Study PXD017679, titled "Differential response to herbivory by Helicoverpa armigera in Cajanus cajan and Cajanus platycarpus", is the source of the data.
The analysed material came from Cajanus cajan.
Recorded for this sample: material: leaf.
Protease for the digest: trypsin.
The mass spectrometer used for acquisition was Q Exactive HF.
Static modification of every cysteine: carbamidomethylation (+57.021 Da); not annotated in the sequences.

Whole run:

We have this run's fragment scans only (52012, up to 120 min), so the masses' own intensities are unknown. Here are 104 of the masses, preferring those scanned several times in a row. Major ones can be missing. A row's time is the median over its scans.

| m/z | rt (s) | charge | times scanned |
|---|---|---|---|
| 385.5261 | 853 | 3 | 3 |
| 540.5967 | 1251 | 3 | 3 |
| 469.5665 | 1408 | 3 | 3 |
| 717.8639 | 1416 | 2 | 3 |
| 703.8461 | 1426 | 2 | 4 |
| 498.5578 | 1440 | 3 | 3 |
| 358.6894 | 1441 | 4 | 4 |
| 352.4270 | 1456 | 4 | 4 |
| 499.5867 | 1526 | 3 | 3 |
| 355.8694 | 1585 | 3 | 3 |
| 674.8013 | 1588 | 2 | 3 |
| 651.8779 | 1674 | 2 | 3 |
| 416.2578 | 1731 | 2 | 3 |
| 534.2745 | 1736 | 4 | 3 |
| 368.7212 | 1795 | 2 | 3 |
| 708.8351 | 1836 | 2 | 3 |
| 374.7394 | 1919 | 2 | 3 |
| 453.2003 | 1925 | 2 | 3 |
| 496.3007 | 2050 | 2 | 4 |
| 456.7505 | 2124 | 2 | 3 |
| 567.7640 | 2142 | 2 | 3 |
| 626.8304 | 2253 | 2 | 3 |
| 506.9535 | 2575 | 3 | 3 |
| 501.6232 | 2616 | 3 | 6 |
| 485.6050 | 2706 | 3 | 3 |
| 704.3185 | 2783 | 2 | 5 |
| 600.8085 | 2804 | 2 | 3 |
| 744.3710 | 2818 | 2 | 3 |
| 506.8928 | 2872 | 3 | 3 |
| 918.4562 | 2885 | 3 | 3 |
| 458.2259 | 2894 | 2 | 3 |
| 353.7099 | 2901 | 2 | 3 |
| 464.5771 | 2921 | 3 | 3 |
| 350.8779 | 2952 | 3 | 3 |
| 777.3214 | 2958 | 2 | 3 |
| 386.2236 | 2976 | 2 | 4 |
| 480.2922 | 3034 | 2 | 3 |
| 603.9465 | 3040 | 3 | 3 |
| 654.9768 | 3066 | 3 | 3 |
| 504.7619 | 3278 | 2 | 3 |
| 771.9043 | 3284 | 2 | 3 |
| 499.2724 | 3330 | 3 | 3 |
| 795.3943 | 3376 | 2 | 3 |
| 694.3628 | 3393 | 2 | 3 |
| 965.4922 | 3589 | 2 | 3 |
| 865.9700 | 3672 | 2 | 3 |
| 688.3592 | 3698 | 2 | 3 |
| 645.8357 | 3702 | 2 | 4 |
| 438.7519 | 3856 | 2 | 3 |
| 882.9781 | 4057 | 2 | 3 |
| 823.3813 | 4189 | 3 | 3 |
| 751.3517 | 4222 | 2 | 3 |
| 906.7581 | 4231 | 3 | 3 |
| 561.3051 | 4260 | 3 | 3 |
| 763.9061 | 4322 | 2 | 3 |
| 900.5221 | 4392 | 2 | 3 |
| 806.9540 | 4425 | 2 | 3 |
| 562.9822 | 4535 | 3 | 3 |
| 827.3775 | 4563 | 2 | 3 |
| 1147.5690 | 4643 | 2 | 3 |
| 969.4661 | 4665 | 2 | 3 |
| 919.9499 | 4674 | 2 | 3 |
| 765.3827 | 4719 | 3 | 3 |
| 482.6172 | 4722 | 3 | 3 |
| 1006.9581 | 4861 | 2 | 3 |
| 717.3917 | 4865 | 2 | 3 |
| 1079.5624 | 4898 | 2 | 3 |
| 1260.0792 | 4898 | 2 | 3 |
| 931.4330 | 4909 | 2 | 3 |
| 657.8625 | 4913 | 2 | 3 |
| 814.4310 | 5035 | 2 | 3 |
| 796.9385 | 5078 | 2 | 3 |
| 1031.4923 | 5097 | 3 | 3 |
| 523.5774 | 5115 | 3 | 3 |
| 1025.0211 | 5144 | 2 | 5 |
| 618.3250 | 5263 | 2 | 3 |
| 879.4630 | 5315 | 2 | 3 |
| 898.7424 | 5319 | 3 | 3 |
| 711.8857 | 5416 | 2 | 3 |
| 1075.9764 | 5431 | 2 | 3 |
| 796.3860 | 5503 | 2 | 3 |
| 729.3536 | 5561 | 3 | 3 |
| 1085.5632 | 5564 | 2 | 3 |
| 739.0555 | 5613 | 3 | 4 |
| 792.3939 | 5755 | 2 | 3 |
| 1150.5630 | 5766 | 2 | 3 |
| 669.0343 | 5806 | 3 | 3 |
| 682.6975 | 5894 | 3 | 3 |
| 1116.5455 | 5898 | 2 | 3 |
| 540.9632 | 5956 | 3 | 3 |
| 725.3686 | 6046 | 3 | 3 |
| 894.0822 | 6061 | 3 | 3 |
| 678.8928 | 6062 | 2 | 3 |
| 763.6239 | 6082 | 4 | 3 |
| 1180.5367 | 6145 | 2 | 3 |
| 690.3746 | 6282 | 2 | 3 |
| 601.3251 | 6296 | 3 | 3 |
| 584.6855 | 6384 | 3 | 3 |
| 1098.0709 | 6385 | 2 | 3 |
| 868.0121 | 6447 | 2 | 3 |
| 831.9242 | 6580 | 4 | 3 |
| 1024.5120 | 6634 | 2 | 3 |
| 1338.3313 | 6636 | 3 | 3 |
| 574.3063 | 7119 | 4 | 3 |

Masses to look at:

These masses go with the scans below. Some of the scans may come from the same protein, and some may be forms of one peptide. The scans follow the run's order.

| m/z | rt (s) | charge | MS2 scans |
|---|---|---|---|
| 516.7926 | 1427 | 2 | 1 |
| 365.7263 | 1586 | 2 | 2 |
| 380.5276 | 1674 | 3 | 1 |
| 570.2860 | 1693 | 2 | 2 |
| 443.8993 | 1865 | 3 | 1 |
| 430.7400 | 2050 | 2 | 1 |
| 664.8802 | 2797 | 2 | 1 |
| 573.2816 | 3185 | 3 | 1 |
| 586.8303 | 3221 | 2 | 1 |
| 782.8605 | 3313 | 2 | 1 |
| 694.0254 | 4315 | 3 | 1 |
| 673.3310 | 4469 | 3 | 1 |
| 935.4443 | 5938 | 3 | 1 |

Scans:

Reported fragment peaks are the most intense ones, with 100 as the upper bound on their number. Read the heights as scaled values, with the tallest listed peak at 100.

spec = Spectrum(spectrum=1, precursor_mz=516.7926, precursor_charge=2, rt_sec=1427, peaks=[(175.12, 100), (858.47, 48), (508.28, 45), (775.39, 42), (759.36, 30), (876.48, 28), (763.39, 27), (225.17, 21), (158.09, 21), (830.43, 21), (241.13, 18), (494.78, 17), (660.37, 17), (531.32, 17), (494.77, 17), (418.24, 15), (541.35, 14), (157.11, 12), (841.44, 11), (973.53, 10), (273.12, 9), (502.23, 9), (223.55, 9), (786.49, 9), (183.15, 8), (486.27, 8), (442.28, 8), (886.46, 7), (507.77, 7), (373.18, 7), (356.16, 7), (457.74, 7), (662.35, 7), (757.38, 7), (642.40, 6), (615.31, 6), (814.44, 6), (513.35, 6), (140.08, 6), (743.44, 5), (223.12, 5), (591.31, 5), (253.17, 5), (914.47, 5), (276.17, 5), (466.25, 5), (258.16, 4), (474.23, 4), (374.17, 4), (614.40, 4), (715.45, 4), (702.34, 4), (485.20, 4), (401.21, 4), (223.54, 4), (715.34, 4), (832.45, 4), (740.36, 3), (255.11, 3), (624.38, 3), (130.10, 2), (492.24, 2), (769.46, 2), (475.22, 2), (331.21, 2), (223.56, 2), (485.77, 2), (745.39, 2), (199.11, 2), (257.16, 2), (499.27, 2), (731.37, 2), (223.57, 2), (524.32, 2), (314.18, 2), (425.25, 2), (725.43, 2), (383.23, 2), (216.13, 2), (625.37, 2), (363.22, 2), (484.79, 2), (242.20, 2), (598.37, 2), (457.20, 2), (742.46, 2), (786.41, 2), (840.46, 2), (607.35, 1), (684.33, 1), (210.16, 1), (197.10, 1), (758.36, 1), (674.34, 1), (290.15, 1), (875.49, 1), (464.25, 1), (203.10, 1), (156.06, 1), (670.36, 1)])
Candidates, best first:
1. RITAVTTDR (prob. 0.99)
Source protein: Alanine--tRNA ligase (KK1_022008, A0A151TMU2)
Fragment assignments: 157.11 y1-H2O, 158.09 y1-NH3, 175.12 y1, 203.10 TT internal, 242.20 a2, 253.17 b2-NH3, 273.12 y2-NH3, 290.15 y2, 363.22 b7-H2O(2+), 373.18 y3-H2O, 374.17 y3-NH3, 425.25 b4-NH3, 442.28 b4, 474.23 y4-H2O, 475.22 y4-NH3, 492.24 y4, 508.28 prec-NH3(2+), 513.35 a5, 524.32 b5-NH3, 541.35 b5, 591.31 y5, 614.40 a6, 624.38 b6-H2O, 625.37 b6-NH3, 642.40 b6, 662.35 y6, 715.45 a7, 725.43 b7-H2O, 743.44 b7, 745.39 y7-H2O, 763.39 y7, 840.46 b8-H2O, 841.44 b8-NH3, 858.47 b8, 876.48 y8
Probably co-isolated: TRDEISGVR (2+, m/z 516.77): 258.16 b2, 331.21 y3, 418.24 y4, 502.23 b4, 531.32 y5, 615.31 b5, 660.37 y6, 702.34 b6, 759.36 b7, 775.39 y7

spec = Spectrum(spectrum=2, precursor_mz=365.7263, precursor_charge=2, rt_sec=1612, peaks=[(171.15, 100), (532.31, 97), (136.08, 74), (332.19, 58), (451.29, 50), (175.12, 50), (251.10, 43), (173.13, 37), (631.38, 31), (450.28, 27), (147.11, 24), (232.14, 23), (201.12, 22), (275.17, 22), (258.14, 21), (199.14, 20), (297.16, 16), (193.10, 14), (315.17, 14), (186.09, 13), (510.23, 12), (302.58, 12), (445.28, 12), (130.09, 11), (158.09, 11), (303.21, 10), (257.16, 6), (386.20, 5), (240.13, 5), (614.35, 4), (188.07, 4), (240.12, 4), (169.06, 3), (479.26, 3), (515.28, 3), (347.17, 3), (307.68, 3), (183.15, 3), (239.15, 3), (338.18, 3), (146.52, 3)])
Candidates, best first:
1. VVSIGQK (prob. 0.98)
Source protein: Alanine--tRNA ligase (KK1_022008, A0A151TMU2)
Fragment assignments: 130.09 y1-NH3, 147.11 y1, 158.09 GQ-CO internal, 171.15 a2, 173.13 SI-CO internal, 186.09 GQ internal, 199.14 b2, 201.12 SI internal, 257.16 y2-H2O, 258.14 y2-NH3, 275.17 y2, 307.68 y6-NH3(2+), 315.17 y3-NH3, 332.19 y3, 386.20 SIGQ internal, 445.28 y4, 515.28 y5-NH3, 532.31 y5, 614.35 y6-NH3, 631.38 y6

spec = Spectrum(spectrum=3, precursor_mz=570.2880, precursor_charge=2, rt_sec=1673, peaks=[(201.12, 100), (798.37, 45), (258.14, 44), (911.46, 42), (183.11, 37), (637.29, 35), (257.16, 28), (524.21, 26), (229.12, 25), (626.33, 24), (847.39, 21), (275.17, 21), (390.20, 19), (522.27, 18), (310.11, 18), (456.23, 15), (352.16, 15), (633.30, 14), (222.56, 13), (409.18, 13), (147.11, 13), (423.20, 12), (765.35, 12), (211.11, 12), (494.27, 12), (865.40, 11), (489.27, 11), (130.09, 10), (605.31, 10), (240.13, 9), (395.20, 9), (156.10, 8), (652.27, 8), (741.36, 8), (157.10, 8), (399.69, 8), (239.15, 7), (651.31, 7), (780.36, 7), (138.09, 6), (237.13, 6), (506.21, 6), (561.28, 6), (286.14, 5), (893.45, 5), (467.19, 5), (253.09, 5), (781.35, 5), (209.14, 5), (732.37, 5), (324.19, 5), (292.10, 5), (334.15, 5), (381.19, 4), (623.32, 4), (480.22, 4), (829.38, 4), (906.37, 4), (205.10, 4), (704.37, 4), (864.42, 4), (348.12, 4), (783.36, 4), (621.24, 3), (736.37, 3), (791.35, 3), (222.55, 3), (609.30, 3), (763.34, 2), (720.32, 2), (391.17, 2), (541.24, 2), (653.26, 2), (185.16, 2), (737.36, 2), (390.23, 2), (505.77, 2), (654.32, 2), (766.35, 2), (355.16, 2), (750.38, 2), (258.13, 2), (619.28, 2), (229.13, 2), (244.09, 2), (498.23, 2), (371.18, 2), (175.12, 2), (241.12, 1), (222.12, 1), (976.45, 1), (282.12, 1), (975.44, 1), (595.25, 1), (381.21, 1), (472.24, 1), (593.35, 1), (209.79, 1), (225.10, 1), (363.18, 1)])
Candidates, best first:
1. EVLGDHVDQK (prob. 0.99)
Source protein: Alanine--tRNA ligase (KK1_022008, A0A151TMU2)
Fragment assignments: 130.09 y1-NH3, 147.11 y1, 201.12 a2, 209.14 HV-CO internal, 211.11 b2-H2O, 225.10 DH-CO internal, 229.12 b2, 237.13 HV internal, 244.09 DQ internal, 253.09 DH internal, 257.16 y2-H2O, 258.14 y2-NH3, 275.17 y2, 286.14 LGD internal, 310.11 GDH internal, 324.19 b3-H2O, 352.16 DHV internal, 371.18 y6(2+), 381.21 b4-H2O, 390.20 y3, 399.69 y7(2+), 409.18 GDHV internal, 423.20 LGDH internal, 456.23 y8(2+), 467.19 DHVD internal, 472.24 y4-NH3, 480.22 HVDQ internal, 489.27 y4, 505.77 y9(2+), 561.28 prec-H2O(2+), 609.30 y5-NH3, 623.32 a6, 626.33 y5, 633.30 b6-H2O, 651.31 b6, 732.37 b7-H2O, 741.36 y6, 750.38 b7, 780.36 y7-H2O, 781.35 y7-NH3, 798.37 y7, 847.39 b8-H2O, 865.40 b8, 893.45 y8-H2O, 911.46 y8, 975.44 b9-H2O, 976.45 b9-H2O iso1

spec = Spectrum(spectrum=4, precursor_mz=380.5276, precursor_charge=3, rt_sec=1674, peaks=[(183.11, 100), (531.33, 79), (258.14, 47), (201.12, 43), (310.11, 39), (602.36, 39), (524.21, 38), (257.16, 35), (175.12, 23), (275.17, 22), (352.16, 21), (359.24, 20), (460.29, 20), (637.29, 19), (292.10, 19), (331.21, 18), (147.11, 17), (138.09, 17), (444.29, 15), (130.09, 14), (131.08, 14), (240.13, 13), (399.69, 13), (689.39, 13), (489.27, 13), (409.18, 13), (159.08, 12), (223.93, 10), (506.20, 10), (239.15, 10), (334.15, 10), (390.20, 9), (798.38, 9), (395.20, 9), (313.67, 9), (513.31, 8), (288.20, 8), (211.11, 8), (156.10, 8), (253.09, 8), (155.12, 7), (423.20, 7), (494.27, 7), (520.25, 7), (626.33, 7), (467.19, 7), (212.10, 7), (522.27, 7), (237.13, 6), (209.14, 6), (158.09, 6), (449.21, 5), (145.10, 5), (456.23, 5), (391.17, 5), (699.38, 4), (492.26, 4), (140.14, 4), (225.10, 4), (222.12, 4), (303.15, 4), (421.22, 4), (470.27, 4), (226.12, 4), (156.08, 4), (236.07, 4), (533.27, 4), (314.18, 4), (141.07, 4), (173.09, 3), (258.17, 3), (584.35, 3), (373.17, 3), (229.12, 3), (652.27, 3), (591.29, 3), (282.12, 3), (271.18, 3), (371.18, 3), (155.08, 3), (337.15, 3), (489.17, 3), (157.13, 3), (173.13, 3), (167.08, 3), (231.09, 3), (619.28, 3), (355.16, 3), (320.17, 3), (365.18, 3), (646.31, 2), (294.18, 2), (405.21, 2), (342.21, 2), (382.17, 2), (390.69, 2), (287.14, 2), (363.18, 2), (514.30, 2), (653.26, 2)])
The same neutral mass as scan 3, in a different charge state and at about the same time. Shared peaks include scan 3's y2, y3, y4, y5, y6(2+), y7, y7(2+) and y8(2+).
Candidates, best first:
1. EVLGDHVDQK (prob. 0.99)
Source protein: Alanine--tRNA ligase (KK1_022008, A0A151TMU2)
Fragment assignments: 130.09 y1-NH3, 138.09 y2(2+), 147.11 y1, 201.12 a2, 211.11 b2-H2O, 229.12 b2, 257.16 y2-H2O, 258.14 y2-NH3, 275.17 y2, 310.11 GDH internal, 313.67 y5(2+), 352.16 DHV internal, 371.18 y6(2+), 373.17 y3-NH3, 390.20 y3, 390.69 y7-H2O(2+), 391.17 y7-NH3(2+), 399.69 y7(2+), 409.18 GDHV internal, 423.20 LGDH internal, 456.23 y8(2+), 467.19 DHVD internal, 489.27 y4, 626.33 y5, 798.38 y7

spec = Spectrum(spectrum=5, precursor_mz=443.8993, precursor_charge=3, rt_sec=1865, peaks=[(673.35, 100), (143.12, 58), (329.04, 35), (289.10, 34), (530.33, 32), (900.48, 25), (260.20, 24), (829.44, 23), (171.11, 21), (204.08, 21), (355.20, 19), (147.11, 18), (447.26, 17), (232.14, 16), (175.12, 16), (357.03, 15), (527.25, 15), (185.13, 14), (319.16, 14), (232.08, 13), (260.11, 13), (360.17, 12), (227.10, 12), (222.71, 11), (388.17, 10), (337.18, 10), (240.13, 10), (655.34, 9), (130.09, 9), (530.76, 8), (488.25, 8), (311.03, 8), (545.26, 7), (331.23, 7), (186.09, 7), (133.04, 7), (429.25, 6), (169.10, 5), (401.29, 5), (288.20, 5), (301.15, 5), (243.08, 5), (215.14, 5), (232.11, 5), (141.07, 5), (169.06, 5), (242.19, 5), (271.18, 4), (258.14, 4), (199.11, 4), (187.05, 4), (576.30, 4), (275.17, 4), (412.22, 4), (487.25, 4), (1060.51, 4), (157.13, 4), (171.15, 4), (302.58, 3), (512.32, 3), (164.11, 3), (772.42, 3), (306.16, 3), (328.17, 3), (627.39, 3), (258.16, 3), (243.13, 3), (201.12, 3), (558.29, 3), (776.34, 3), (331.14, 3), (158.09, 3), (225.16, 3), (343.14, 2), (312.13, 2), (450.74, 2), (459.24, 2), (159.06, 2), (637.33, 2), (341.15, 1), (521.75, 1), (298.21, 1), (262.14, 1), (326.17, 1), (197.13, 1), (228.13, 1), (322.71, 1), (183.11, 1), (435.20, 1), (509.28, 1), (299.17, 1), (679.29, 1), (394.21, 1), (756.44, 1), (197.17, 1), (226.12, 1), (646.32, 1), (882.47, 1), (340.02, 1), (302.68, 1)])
Candidates, best first:
1. AVVCAGVPEKGDK (prob. 0.99)
Source protein: Alanine--tRNA ligase (KK1_022008, A0A151TMU2)
Fragment assignments: 130.09 y1-NH3, 133.04 immonium C(cam), 143.12 a2, 147.11 y1, 171.11 b2, 197.13 VP internal, 199.11 PE-CO internal, 204.08 CA-CO internal, 227.10 PE internal, 228.13 AGV internal, 232.08 CA internal, 232.11 VC-CO internal, 240.13 EK-H2O internal, 242.19 a3, 258.14 EK internal, 260.11 VC internal, 262.14 y2, 289.10 CAG internal, 301.15 y3-H2O, 319.16 y3, 326.17 VPE internal, 328.17 y6-H2O(2+), 331.14 VCA internal, 337.18 y6(2+), 355.20 PEK internal, 388.17 VCAG internal, 412.22 PEKG internal, 429.25 y4-H2O, 447.26 y4, 450.74 y9(2+), 521.75 y10-H2O(2+), 527.25 PEKGD internal, 530.76 y10(2+), 558.29 y5-H2O, 576.30 y5, 655.34 y6-H2O, 673.35 y6, 772.42 y7, 829.44 y8, 882.47 y9-H2O, 900.48 y9, 1060.51 y10

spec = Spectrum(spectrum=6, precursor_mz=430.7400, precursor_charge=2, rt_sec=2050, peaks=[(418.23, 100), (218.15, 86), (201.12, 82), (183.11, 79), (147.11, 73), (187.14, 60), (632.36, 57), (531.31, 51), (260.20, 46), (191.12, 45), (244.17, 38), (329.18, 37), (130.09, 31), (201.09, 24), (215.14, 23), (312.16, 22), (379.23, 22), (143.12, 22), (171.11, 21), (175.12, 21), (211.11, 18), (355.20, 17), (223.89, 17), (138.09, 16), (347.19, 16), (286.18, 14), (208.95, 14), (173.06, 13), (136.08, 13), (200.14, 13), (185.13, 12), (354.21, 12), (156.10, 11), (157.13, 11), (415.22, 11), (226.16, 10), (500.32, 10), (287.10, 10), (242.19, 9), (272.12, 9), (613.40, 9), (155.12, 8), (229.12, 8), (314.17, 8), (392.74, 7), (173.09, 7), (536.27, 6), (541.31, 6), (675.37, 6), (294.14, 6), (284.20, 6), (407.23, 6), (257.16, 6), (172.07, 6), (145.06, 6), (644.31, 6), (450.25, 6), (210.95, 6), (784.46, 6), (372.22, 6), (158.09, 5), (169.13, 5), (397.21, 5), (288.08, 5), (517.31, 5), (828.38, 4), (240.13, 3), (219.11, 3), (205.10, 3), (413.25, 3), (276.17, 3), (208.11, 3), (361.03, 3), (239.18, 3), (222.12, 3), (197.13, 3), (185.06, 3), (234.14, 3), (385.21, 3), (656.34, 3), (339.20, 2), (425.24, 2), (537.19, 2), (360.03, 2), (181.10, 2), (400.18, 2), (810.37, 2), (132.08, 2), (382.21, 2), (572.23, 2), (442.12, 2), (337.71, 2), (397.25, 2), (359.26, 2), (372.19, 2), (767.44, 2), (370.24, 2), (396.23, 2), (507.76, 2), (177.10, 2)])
Candidates, best first:
1. EVTLAEAK (prob. 0.95)
Source protein: Alanine--tRNA ligase (KK1_022008, A0A151TMU2)
Fragment assignments: 130.09 y1-NH3, 147.11 y1, 157.13 LA-CO internal, 173.09 AE-CO internal, 185.13 LA internal, 187.14 TL-CO internal, 197.13 TL-H2O internal, 200.14 y2-H2O, 201.09 AE internal, 201.12 a2, 211.11 b2-H2O, 215.14 TL internal, 218.15 y2, 229.12 b2, 272.12 AEA internal, 286.18 TLA internal, 312.16 b3-H2O, 314.17 LAE internal, 329.18 y3-H2O, 347.19 y3, 385.21 LAEA internal, 415.22 TLAE internal, 418.23 y4, 425.24 b4-H2O, 531.31 y5, 632.36 y6

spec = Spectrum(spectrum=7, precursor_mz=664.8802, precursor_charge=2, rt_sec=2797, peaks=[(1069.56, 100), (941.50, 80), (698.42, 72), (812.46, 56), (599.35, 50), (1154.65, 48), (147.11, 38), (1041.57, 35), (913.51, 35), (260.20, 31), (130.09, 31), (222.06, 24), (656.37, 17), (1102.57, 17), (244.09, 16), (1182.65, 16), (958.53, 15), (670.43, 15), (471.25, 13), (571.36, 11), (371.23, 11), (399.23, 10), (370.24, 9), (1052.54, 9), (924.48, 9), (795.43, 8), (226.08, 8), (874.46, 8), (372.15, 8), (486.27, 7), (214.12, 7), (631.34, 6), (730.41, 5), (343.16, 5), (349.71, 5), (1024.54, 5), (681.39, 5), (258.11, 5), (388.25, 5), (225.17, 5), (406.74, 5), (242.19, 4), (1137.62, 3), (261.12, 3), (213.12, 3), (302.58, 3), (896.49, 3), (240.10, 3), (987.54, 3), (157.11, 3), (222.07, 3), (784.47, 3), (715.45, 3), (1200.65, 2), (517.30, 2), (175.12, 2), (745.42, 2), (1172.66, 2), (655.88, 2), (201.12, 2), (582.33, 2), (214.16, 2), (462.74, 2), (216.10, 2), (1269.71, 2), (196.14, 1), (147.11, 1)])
Candidates, best first:
1. RIESIVNEQIK (prob. 0.99)
Source protein: Alanine--tRNA ligase (KK1_022008, A0A151TMU2)
Fragment assignments: 130.09 y1-NH3, 147.11 y1, 201.12 SI internal, 214.12 VN internal, 216.10 NE-CO internal, 226.08 NE-H2O internal, 240.10 EQ-H2O internal, 242.19 y2-H2O, 244.09 NE internal, 258.11 EQ internal, 260.20 y2, 343.16 VNE internal, 349.71 b6(2+), 370.24 y3-H2O, 371.23 y3-NH3, 372.15 NEQ internal, 388.25 y3, 399.23 b3, 406.74 b7(2+), 462.74 b8-NH3(2+), 471.25 b8(2+), 486.27 b4, 517.30 y4, 571.36 a5, 582.33 b5-NH3, 599.35 b5, 631.34 y5, 655.88 prec-H2O(2+), 656.37 prec-NH3(2+), 670.43 a6, 681.39 b6-NH3, 698.42 b6, 730.41 y6, 784.47 a7, 795.43 b7-NH3, 812.46 b7, 913.51 a8, 924.48 b8-NH3, 941.50 b8, 1041.57 a9, 1052.54 b9-NH3, 1069.56 b9, 1154.65 y10-H2O, 1172.66 y10, 1182.65 b10
Probably co-isolated: VKDIELQVTER (2+, m/z 665.37): 175.12 y1, 745.42 y6, 874.46 y7, 987.54 y8, 1102.57 y9

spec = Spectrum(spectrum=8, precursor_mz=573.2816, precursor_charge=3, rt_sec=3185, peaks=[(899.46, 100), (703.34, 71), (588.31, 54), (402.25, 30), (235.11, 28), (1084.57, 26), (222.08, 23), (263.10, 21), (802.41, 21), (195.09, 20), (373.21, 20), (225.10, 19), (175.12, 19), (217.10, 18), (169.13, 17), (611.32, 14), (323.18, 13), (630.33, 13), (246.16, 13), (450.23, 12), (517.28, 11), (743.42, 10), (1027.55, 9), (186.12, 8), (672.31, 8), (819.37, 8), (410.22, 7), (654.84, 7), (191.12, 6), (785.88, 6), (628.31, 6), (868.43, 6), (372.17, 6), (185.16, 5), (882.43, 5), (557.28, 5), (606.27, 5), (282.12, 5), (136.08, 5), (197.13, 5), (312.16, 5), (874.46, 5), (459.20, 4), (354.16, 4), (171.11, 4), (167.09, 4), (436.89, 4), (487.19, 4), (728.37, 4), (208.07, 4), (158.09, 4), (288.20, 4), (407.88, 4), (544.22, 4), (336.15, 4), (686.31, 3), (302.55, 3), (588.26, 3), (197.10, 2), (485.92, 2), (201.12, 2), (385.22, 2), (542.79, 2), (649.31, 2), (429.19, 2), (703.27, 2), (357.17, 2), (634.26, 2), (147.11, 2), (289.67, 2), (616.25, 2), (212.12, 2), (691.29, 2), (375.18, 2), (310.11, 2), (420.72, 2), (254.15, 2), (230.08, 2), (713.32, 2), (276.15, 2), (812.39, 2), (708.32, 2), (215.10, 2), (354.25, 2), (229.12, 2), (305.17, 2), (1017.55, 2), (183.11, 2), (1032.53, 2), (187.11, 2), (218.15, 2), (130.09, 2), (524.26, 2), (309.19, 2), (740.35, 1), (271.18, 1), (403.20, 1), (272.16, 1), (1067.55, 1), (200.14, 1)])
Candidates, best first:
1. FDFSHGKPVDADNLR (prob. 0.99)
Source protein: Alanine--tRNA ligase (KK1_022008, A0A151TMU2)
Fragment assignments: 158.09 y1-NH3, 167.09 HG-CO internal, 169.13 PV-CO internal, 175.12 y1, 186.12 GK internal, 187.11 VD-CO internal, 195.09 HG internal, 197.10 SH-CO internal, 197.13 PV internal, 215.10 VD internal, 225.10 SH internal, 230.08 DN internal, 235.11 a2, 263.10 b2, 271.18 y2-NH3, 282.12 SHG internal, 288.20 y2, 312.16 PVD internal, 323.18 HGK internal, 354.16 FSH-H2O internal, 372.17 FSH internal, 385.22 y3-NH3, 402.25 y3, 410.22 SHGK internal, 429.19 FSHG internal, 436.89 y12(3+), 450.23 y8(2+), 485.92 y13(3+), 487.19 DFSH internal, 524.26 y14(3+), 542.79 y10(2+), 588.31 y5, 606.27 a5, 611.32 y11(2+), 616.25 b5-H2O, 634.26 b5, 654.84 y12(2+), 686.31 y6-NH3, 691.29 b6, 703.34 y6, 728.37 y13(2+), 785.88 y14(2+), 802.41 y7, 882.43 y8-NH3, 899.46 y8, 1027.55 y9, 1067.55 y10-NH3, 1084.57 y10

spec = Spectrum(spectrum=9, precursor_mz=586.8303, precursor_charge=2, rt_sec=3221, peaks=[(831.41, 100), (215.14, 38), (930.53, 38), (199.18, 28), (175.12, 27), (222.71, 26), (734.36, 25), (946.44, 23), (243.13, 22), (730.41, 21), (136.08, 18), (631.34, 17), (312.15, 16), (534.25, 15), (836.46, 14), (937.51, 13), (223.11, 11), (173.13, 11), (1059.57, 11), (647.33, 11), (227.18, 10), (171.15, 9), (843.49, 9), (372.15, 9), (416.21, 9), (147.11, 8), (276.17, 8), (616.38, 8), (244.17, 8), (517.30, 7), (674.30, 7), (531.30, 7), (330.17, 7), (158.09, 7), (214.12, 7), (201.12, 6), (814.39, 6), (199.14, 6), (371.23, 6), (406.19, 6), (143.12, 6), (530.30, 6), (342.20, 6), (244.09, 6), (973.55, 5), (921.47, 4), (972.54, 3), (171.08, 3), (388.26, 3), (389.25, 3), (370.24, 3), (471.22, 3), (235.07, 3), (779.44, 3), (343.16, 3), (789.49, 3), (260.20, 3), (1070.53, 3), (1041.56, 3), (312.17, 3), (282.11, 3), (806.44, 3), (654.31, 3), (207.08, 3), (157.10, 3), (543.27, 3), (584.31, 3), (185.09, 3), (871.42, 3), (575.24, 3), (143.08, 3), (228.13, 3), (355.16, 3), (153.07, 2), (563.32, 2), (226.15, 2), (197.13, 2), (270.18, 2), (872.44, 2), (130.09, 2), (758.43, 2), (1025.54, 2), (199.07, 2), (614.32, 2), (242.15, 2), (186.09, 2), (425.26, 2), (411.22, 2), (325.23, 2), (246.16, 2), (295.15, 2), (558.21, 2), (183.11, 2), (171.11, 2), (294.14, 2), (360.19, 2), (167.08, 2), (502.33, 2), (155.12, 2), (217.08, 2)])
Relative to scan 7, this peptide measures about 156.10 Da lighter. Recurring here: scan 7's y1, y2, y3, y4, y5 and y6. Shifted by that mass: that scan's b3 to 243.13 (b2 here), b4 to 330.17 (b3 here).
Candidates, best first:
1. IESIVNEQIK (prob. 0.99)
Source protein: Alanine--tRNA ligase (KK1_022008, A0A151TMU2)
Fragment assignments: 130.09 y1-NH3, 147.11 y1, 215.14 a2, 243.13 b2, 260.20 y2, 312.15 b3-H2O, 330.17 b3, 343.16 VNE internal, 370.24 y3-H2O, 371.23 y3-NH3, 372.15 NEQ internal, 388.26 y3, 471.22 VNEQ internal, 517.30 y4, 614.32 y5-NH3, 631.34 y5, 730.41 y6, 843.49 y7, 930.53 y8, 1041.56 y9-H2O, 1059.57 y9

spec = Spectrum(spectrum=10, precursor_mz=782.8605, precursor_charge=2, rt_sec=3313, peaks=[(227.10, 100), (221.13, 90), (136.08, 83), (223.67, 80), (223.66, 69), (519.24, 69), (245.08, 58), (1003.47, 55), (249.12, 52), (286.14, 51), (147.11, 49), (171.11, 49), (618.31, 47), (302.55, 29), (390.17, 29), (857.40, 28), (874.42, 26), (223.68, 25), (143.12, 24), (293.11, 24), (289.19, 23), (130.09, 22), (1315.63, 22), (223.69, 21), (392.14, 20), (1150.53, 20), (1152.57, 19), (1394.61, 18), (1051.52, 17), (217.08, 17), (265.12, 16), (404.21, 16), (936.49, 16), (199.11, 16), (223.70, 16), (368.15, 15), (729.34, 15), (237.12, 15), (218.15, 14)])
Candidates, best first:
1. VADEFEQQVDDAAK (prob. 0.99)
Source protein: Alanine--tRNA ligase (KK1_022008, A0A151TMU2)
Fragment assignments: 130.09 y1-NH3, 143.12 a2, 147.11 y1, 171.11 b2, 218.15 y2, 286.14 b3, 289.19 y3, 392.14 DEF internal, 404.21 y4, 519.24 y5, 618.31 y6, 729.34 y7-NH3, 857.40 y8-NH3, 874.42 y8, 1003.47 y9, 1150.53 y10, 1394.61 y12

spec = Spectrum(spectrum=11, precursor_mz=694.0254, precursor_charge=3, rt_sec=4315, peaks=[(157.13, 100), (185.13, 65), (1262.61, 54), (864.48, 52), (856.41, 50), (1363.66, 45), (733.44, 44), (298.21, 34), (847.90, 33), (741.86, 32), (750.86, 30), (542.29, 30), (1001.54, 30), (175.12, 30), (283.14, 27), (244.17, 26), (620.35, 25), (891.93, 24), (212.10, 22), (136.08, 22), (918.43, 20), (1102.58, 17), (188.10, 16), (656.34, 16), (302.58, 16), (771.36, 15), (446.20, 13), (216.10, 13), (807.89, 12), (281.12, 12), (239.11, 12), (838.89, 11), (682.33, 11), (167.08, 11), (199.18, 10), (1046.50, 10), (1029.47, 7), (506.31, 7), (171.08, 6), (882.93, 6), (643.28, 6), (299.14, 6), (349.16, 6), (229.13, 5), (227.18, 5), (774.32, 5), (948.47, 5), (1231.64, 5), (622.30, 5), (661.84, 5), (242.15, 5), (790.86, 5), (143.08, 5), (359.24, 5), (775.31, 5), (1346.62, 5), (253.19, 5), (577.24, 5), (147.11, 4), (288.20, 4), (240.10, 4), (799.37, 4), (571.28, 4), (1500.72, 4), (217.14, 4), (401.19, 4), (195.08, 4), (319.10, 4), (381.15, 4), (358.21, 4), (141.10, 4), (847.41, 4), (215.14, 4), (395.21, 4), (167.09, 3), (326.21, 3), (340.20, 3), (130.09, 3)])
Candidates, best first:
1. AIIAPNHTCTHMLNFALR (prob. 0.99)
Source protein: Alanine--tRNA ligase (KK1_022008, A0A151TMU2)
Fragment assignments: 157.13 a2, 175.12 y1, 185.13 b2, 199.18 II-CO internal, 212.10 PN internal, 227.18 II internal, 239.11 HT internal, 283.14 APN internal, 288.20 y2, 298.21 b3, 349.16 PNH internal, 359.24 y3, 506.31 y4, 620.35 y5, 682.33 y11(2+), 733.44 y6, 741.86 y12-H2O(2+), 750.86 y12(2+), 799.37 y13-NH3(2+), 807.89 y13(2+), 847.41 y14-H2O(2+), 847.90 y14-NH3(2+), 856.41 y14(2+), 864.48 y7, 882.93 y15-H2O(2+), 891.93 y15(2+), 948.47 y16(2+), 1001.54 y8, 1102.58 y9, 1262.61 y10, 1346.62 y11-NH3, 1363.66 y11, 1500.72 y12
Probably co-isolated: NTPNAYMLQQFDNPSNPK (3+, m/z 693.66): 147.11 y1, 216.10 b2, 244.17 y2, 358.21 y3, 542.29 y5, 656.34 y6, 771.36 y7, 918.43 y8, 1046.50 y9

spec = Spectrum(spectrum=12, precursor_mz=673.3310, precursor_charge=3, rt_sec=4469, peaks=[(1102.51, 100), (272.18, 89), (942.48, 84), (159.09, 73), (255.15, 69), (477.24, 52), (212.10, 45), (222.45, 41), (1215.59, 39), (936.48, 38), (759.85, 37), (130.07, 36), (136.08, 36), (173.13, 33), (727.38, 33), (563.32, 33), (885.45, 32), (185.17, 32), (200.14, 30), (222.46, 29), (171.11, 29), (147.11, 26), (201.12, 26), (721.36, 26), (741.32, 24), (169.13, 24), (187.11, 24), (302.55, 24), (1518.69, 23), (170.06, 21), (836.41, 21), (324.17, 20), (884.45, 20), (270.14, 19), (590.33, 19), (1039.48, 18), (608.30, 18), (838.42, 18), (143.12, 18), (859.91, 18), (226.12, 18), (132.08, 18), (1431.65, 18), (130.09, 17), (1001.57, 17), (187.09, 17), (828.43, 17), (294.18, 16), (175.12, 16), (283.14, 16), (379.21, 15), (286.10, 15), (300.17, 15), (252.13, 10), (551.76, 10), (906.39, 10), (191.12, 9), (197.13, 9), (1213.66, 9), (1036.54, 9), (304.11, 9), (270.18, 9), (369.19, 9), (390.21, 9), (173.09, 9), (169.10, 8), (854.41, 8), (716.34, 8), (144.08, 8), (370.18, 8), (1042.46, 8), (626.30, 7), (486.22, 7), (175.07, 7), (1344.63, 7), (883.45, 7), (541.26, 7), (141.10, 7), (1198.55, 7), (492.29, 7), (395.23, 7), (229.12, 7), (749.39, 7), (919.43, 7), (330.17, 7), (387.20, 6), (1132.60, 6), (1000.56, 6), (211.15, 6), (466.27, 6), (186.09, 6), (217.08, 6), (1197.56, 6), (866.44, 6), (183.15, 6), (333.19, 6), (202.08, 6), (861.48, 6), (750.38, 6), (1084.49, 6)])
Candidates, best first:
1. WLSISSELCGGTHISNTR (prob. 0.99)
Source protein: Alanine--tRNA ligase (KK1_022008, A0A151TMU2)
Fragment assignments: 159.09 immonium W, 175.12 y1, 272.18 a2, 286.10 SSE-H2O internal, 300.17 b2, 304.11 SSE internal, 330.17 SEL internal, 369.19 b3-H2O, 387.20 b3, 390.21 y3, 477.24 y4, 551.76 y10(2+), 590.33 y5, 608.30 y11(2+), 716.34 y13(2+), 727.38 y6, 759.85 y14(2+), 828.43 y7, 859.91 y16(2+), 885.45 y8, 942.48 y9, 1084.49 y10-H2O, 1102.51 y10, 1215.59 y11, 1344.63 y12, 1431.65 y13, 1518.69 y14
Probably co-isolated: VSGVEISPNPVVSGEPATFK (3+, m/z 672.02): 147.11 y1, 187.11 b2, 294.18 y2, 395.23 y3, 466.27 y4, 563.32 y5, 749.39 y7, 836.41 y8, 883.45 b9

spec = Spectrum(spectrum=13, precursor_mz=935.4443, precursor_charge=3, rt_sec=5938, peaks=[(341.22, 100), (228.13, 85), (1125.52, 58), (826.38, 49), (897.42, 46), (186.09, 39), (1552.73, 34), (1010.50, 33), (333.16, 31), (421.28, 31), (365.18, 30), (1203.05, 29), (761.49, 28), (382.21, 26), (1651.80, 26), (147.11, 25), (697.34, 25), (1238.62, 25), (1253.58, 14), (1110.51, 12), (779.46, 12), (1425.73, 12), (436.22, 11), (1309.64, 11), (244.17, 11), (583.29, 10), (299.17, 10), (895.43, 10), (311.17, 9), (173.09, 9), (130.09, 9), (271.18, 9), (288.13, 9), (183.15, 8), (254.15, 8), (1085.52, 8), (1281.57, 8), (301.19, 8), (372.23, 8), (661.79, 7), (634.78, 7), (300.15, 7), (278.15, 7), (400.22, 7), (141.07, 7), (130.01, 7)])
Candidates, best first:
1. GGLATGQGTDASHVNEAIDLAENFASMK (prob. 0.99)
Source protein: Alanine--tRNA ligase (KK1_022008, A0A151TMU2)
Fragment assignments: 130.09 y1-NH3, 147.11 y1, 173.09 AT internal, 228.13 b3, 271.18 a4, 278.15 y2, 299.17 b4, 300.15 AID internal, 365.18 y3, 372.23 a5, 382.21 b5-H2O, 400.22 b5, 436.22 y4, 583.29 y5, 697.34 y6, 826.38 y7, 897.42 y8, 1010.50 y9, 1110.51 y21(2+), 1125.52 y10, 1203.05 y23(2+), 1238.62 y11, 1253.58 y24(2+), 1309.64 y12, 1552.73 y14, 1651.80 y15
Probably co-isolated: ANFLSADDFEPPLIPPK (2+, m/z 935.98): 186.09 b2, 244.17 y2, 333.16 b3, 341.22 y3, 761.49 y7, 1425.73 y13

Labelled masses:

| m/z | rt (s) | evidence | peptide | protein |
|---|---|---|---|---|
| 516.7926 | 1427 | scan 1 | RITAVTTDR | Alanine--tRNA ligase (A0A151TMU2) |
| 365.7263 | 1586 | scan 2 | VVSIGQK | Alanine--tRNA ligase (A0A151TMU2) |
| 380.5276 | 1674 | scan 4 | EVLGDHVDQK | Alanine--tRNA ligase (A0A151TMU2) |
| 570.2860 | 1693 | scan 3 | EVLGDHVDQK | Alanine--tRNA ligase (A0A151TMU2) |
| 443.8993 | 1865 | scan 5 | AVVCAGVPEKGDK | Alanine--tRNA ligase (A0A151TMU2) |
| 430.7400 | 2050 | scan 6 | EVTLAEAK | Alanine--tRNA ligase (A0A151TMU2) |
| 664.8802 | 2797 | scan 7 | RIESIVNEQIK | Alanine--tRNA ligase (A0A151TMU2) |
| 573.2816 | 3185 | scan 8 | FDFSHGKPVDADNLR | Alanine--tRNA ligase (A0A151TMU2) |
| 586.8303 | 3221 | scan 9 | IESIVNEQIK | Alanine--tRNA ligase (A0A151TMU2) |
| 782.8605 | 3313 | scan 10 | VADEFEQQVDDAAK | Alanine--tRNA ligase (A0A151TMU2) |
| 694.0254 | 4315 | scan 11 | AIIAPNHTCTHMLNFALR | Alanine--tRNA ligase (A0A151TMU2) |
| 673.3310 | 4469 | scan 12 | WLSISSELCGGTHISNTR | Alanine--tRNA ligase (A0A151TMU2) |
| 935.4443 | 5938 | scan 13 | GGLATGQGTDASHVNEAIDLAENFASMK | Alanine--tRNA ligase (A0A151TMU2) |

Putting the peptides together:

- Scans 1, 2, 3, 4, 5, 6, 7, 8, 9, 10, 11, 12 and 13: 12 peptides of Alanine--tRNA ligase (KK1_022008, A0A151TMU2). These scans cover residues 710-737, 748-773, 782-789, 808-814, 827-844, 863-871, 878-891, 1006-1018 and 1043-1070 of its 1072 residues.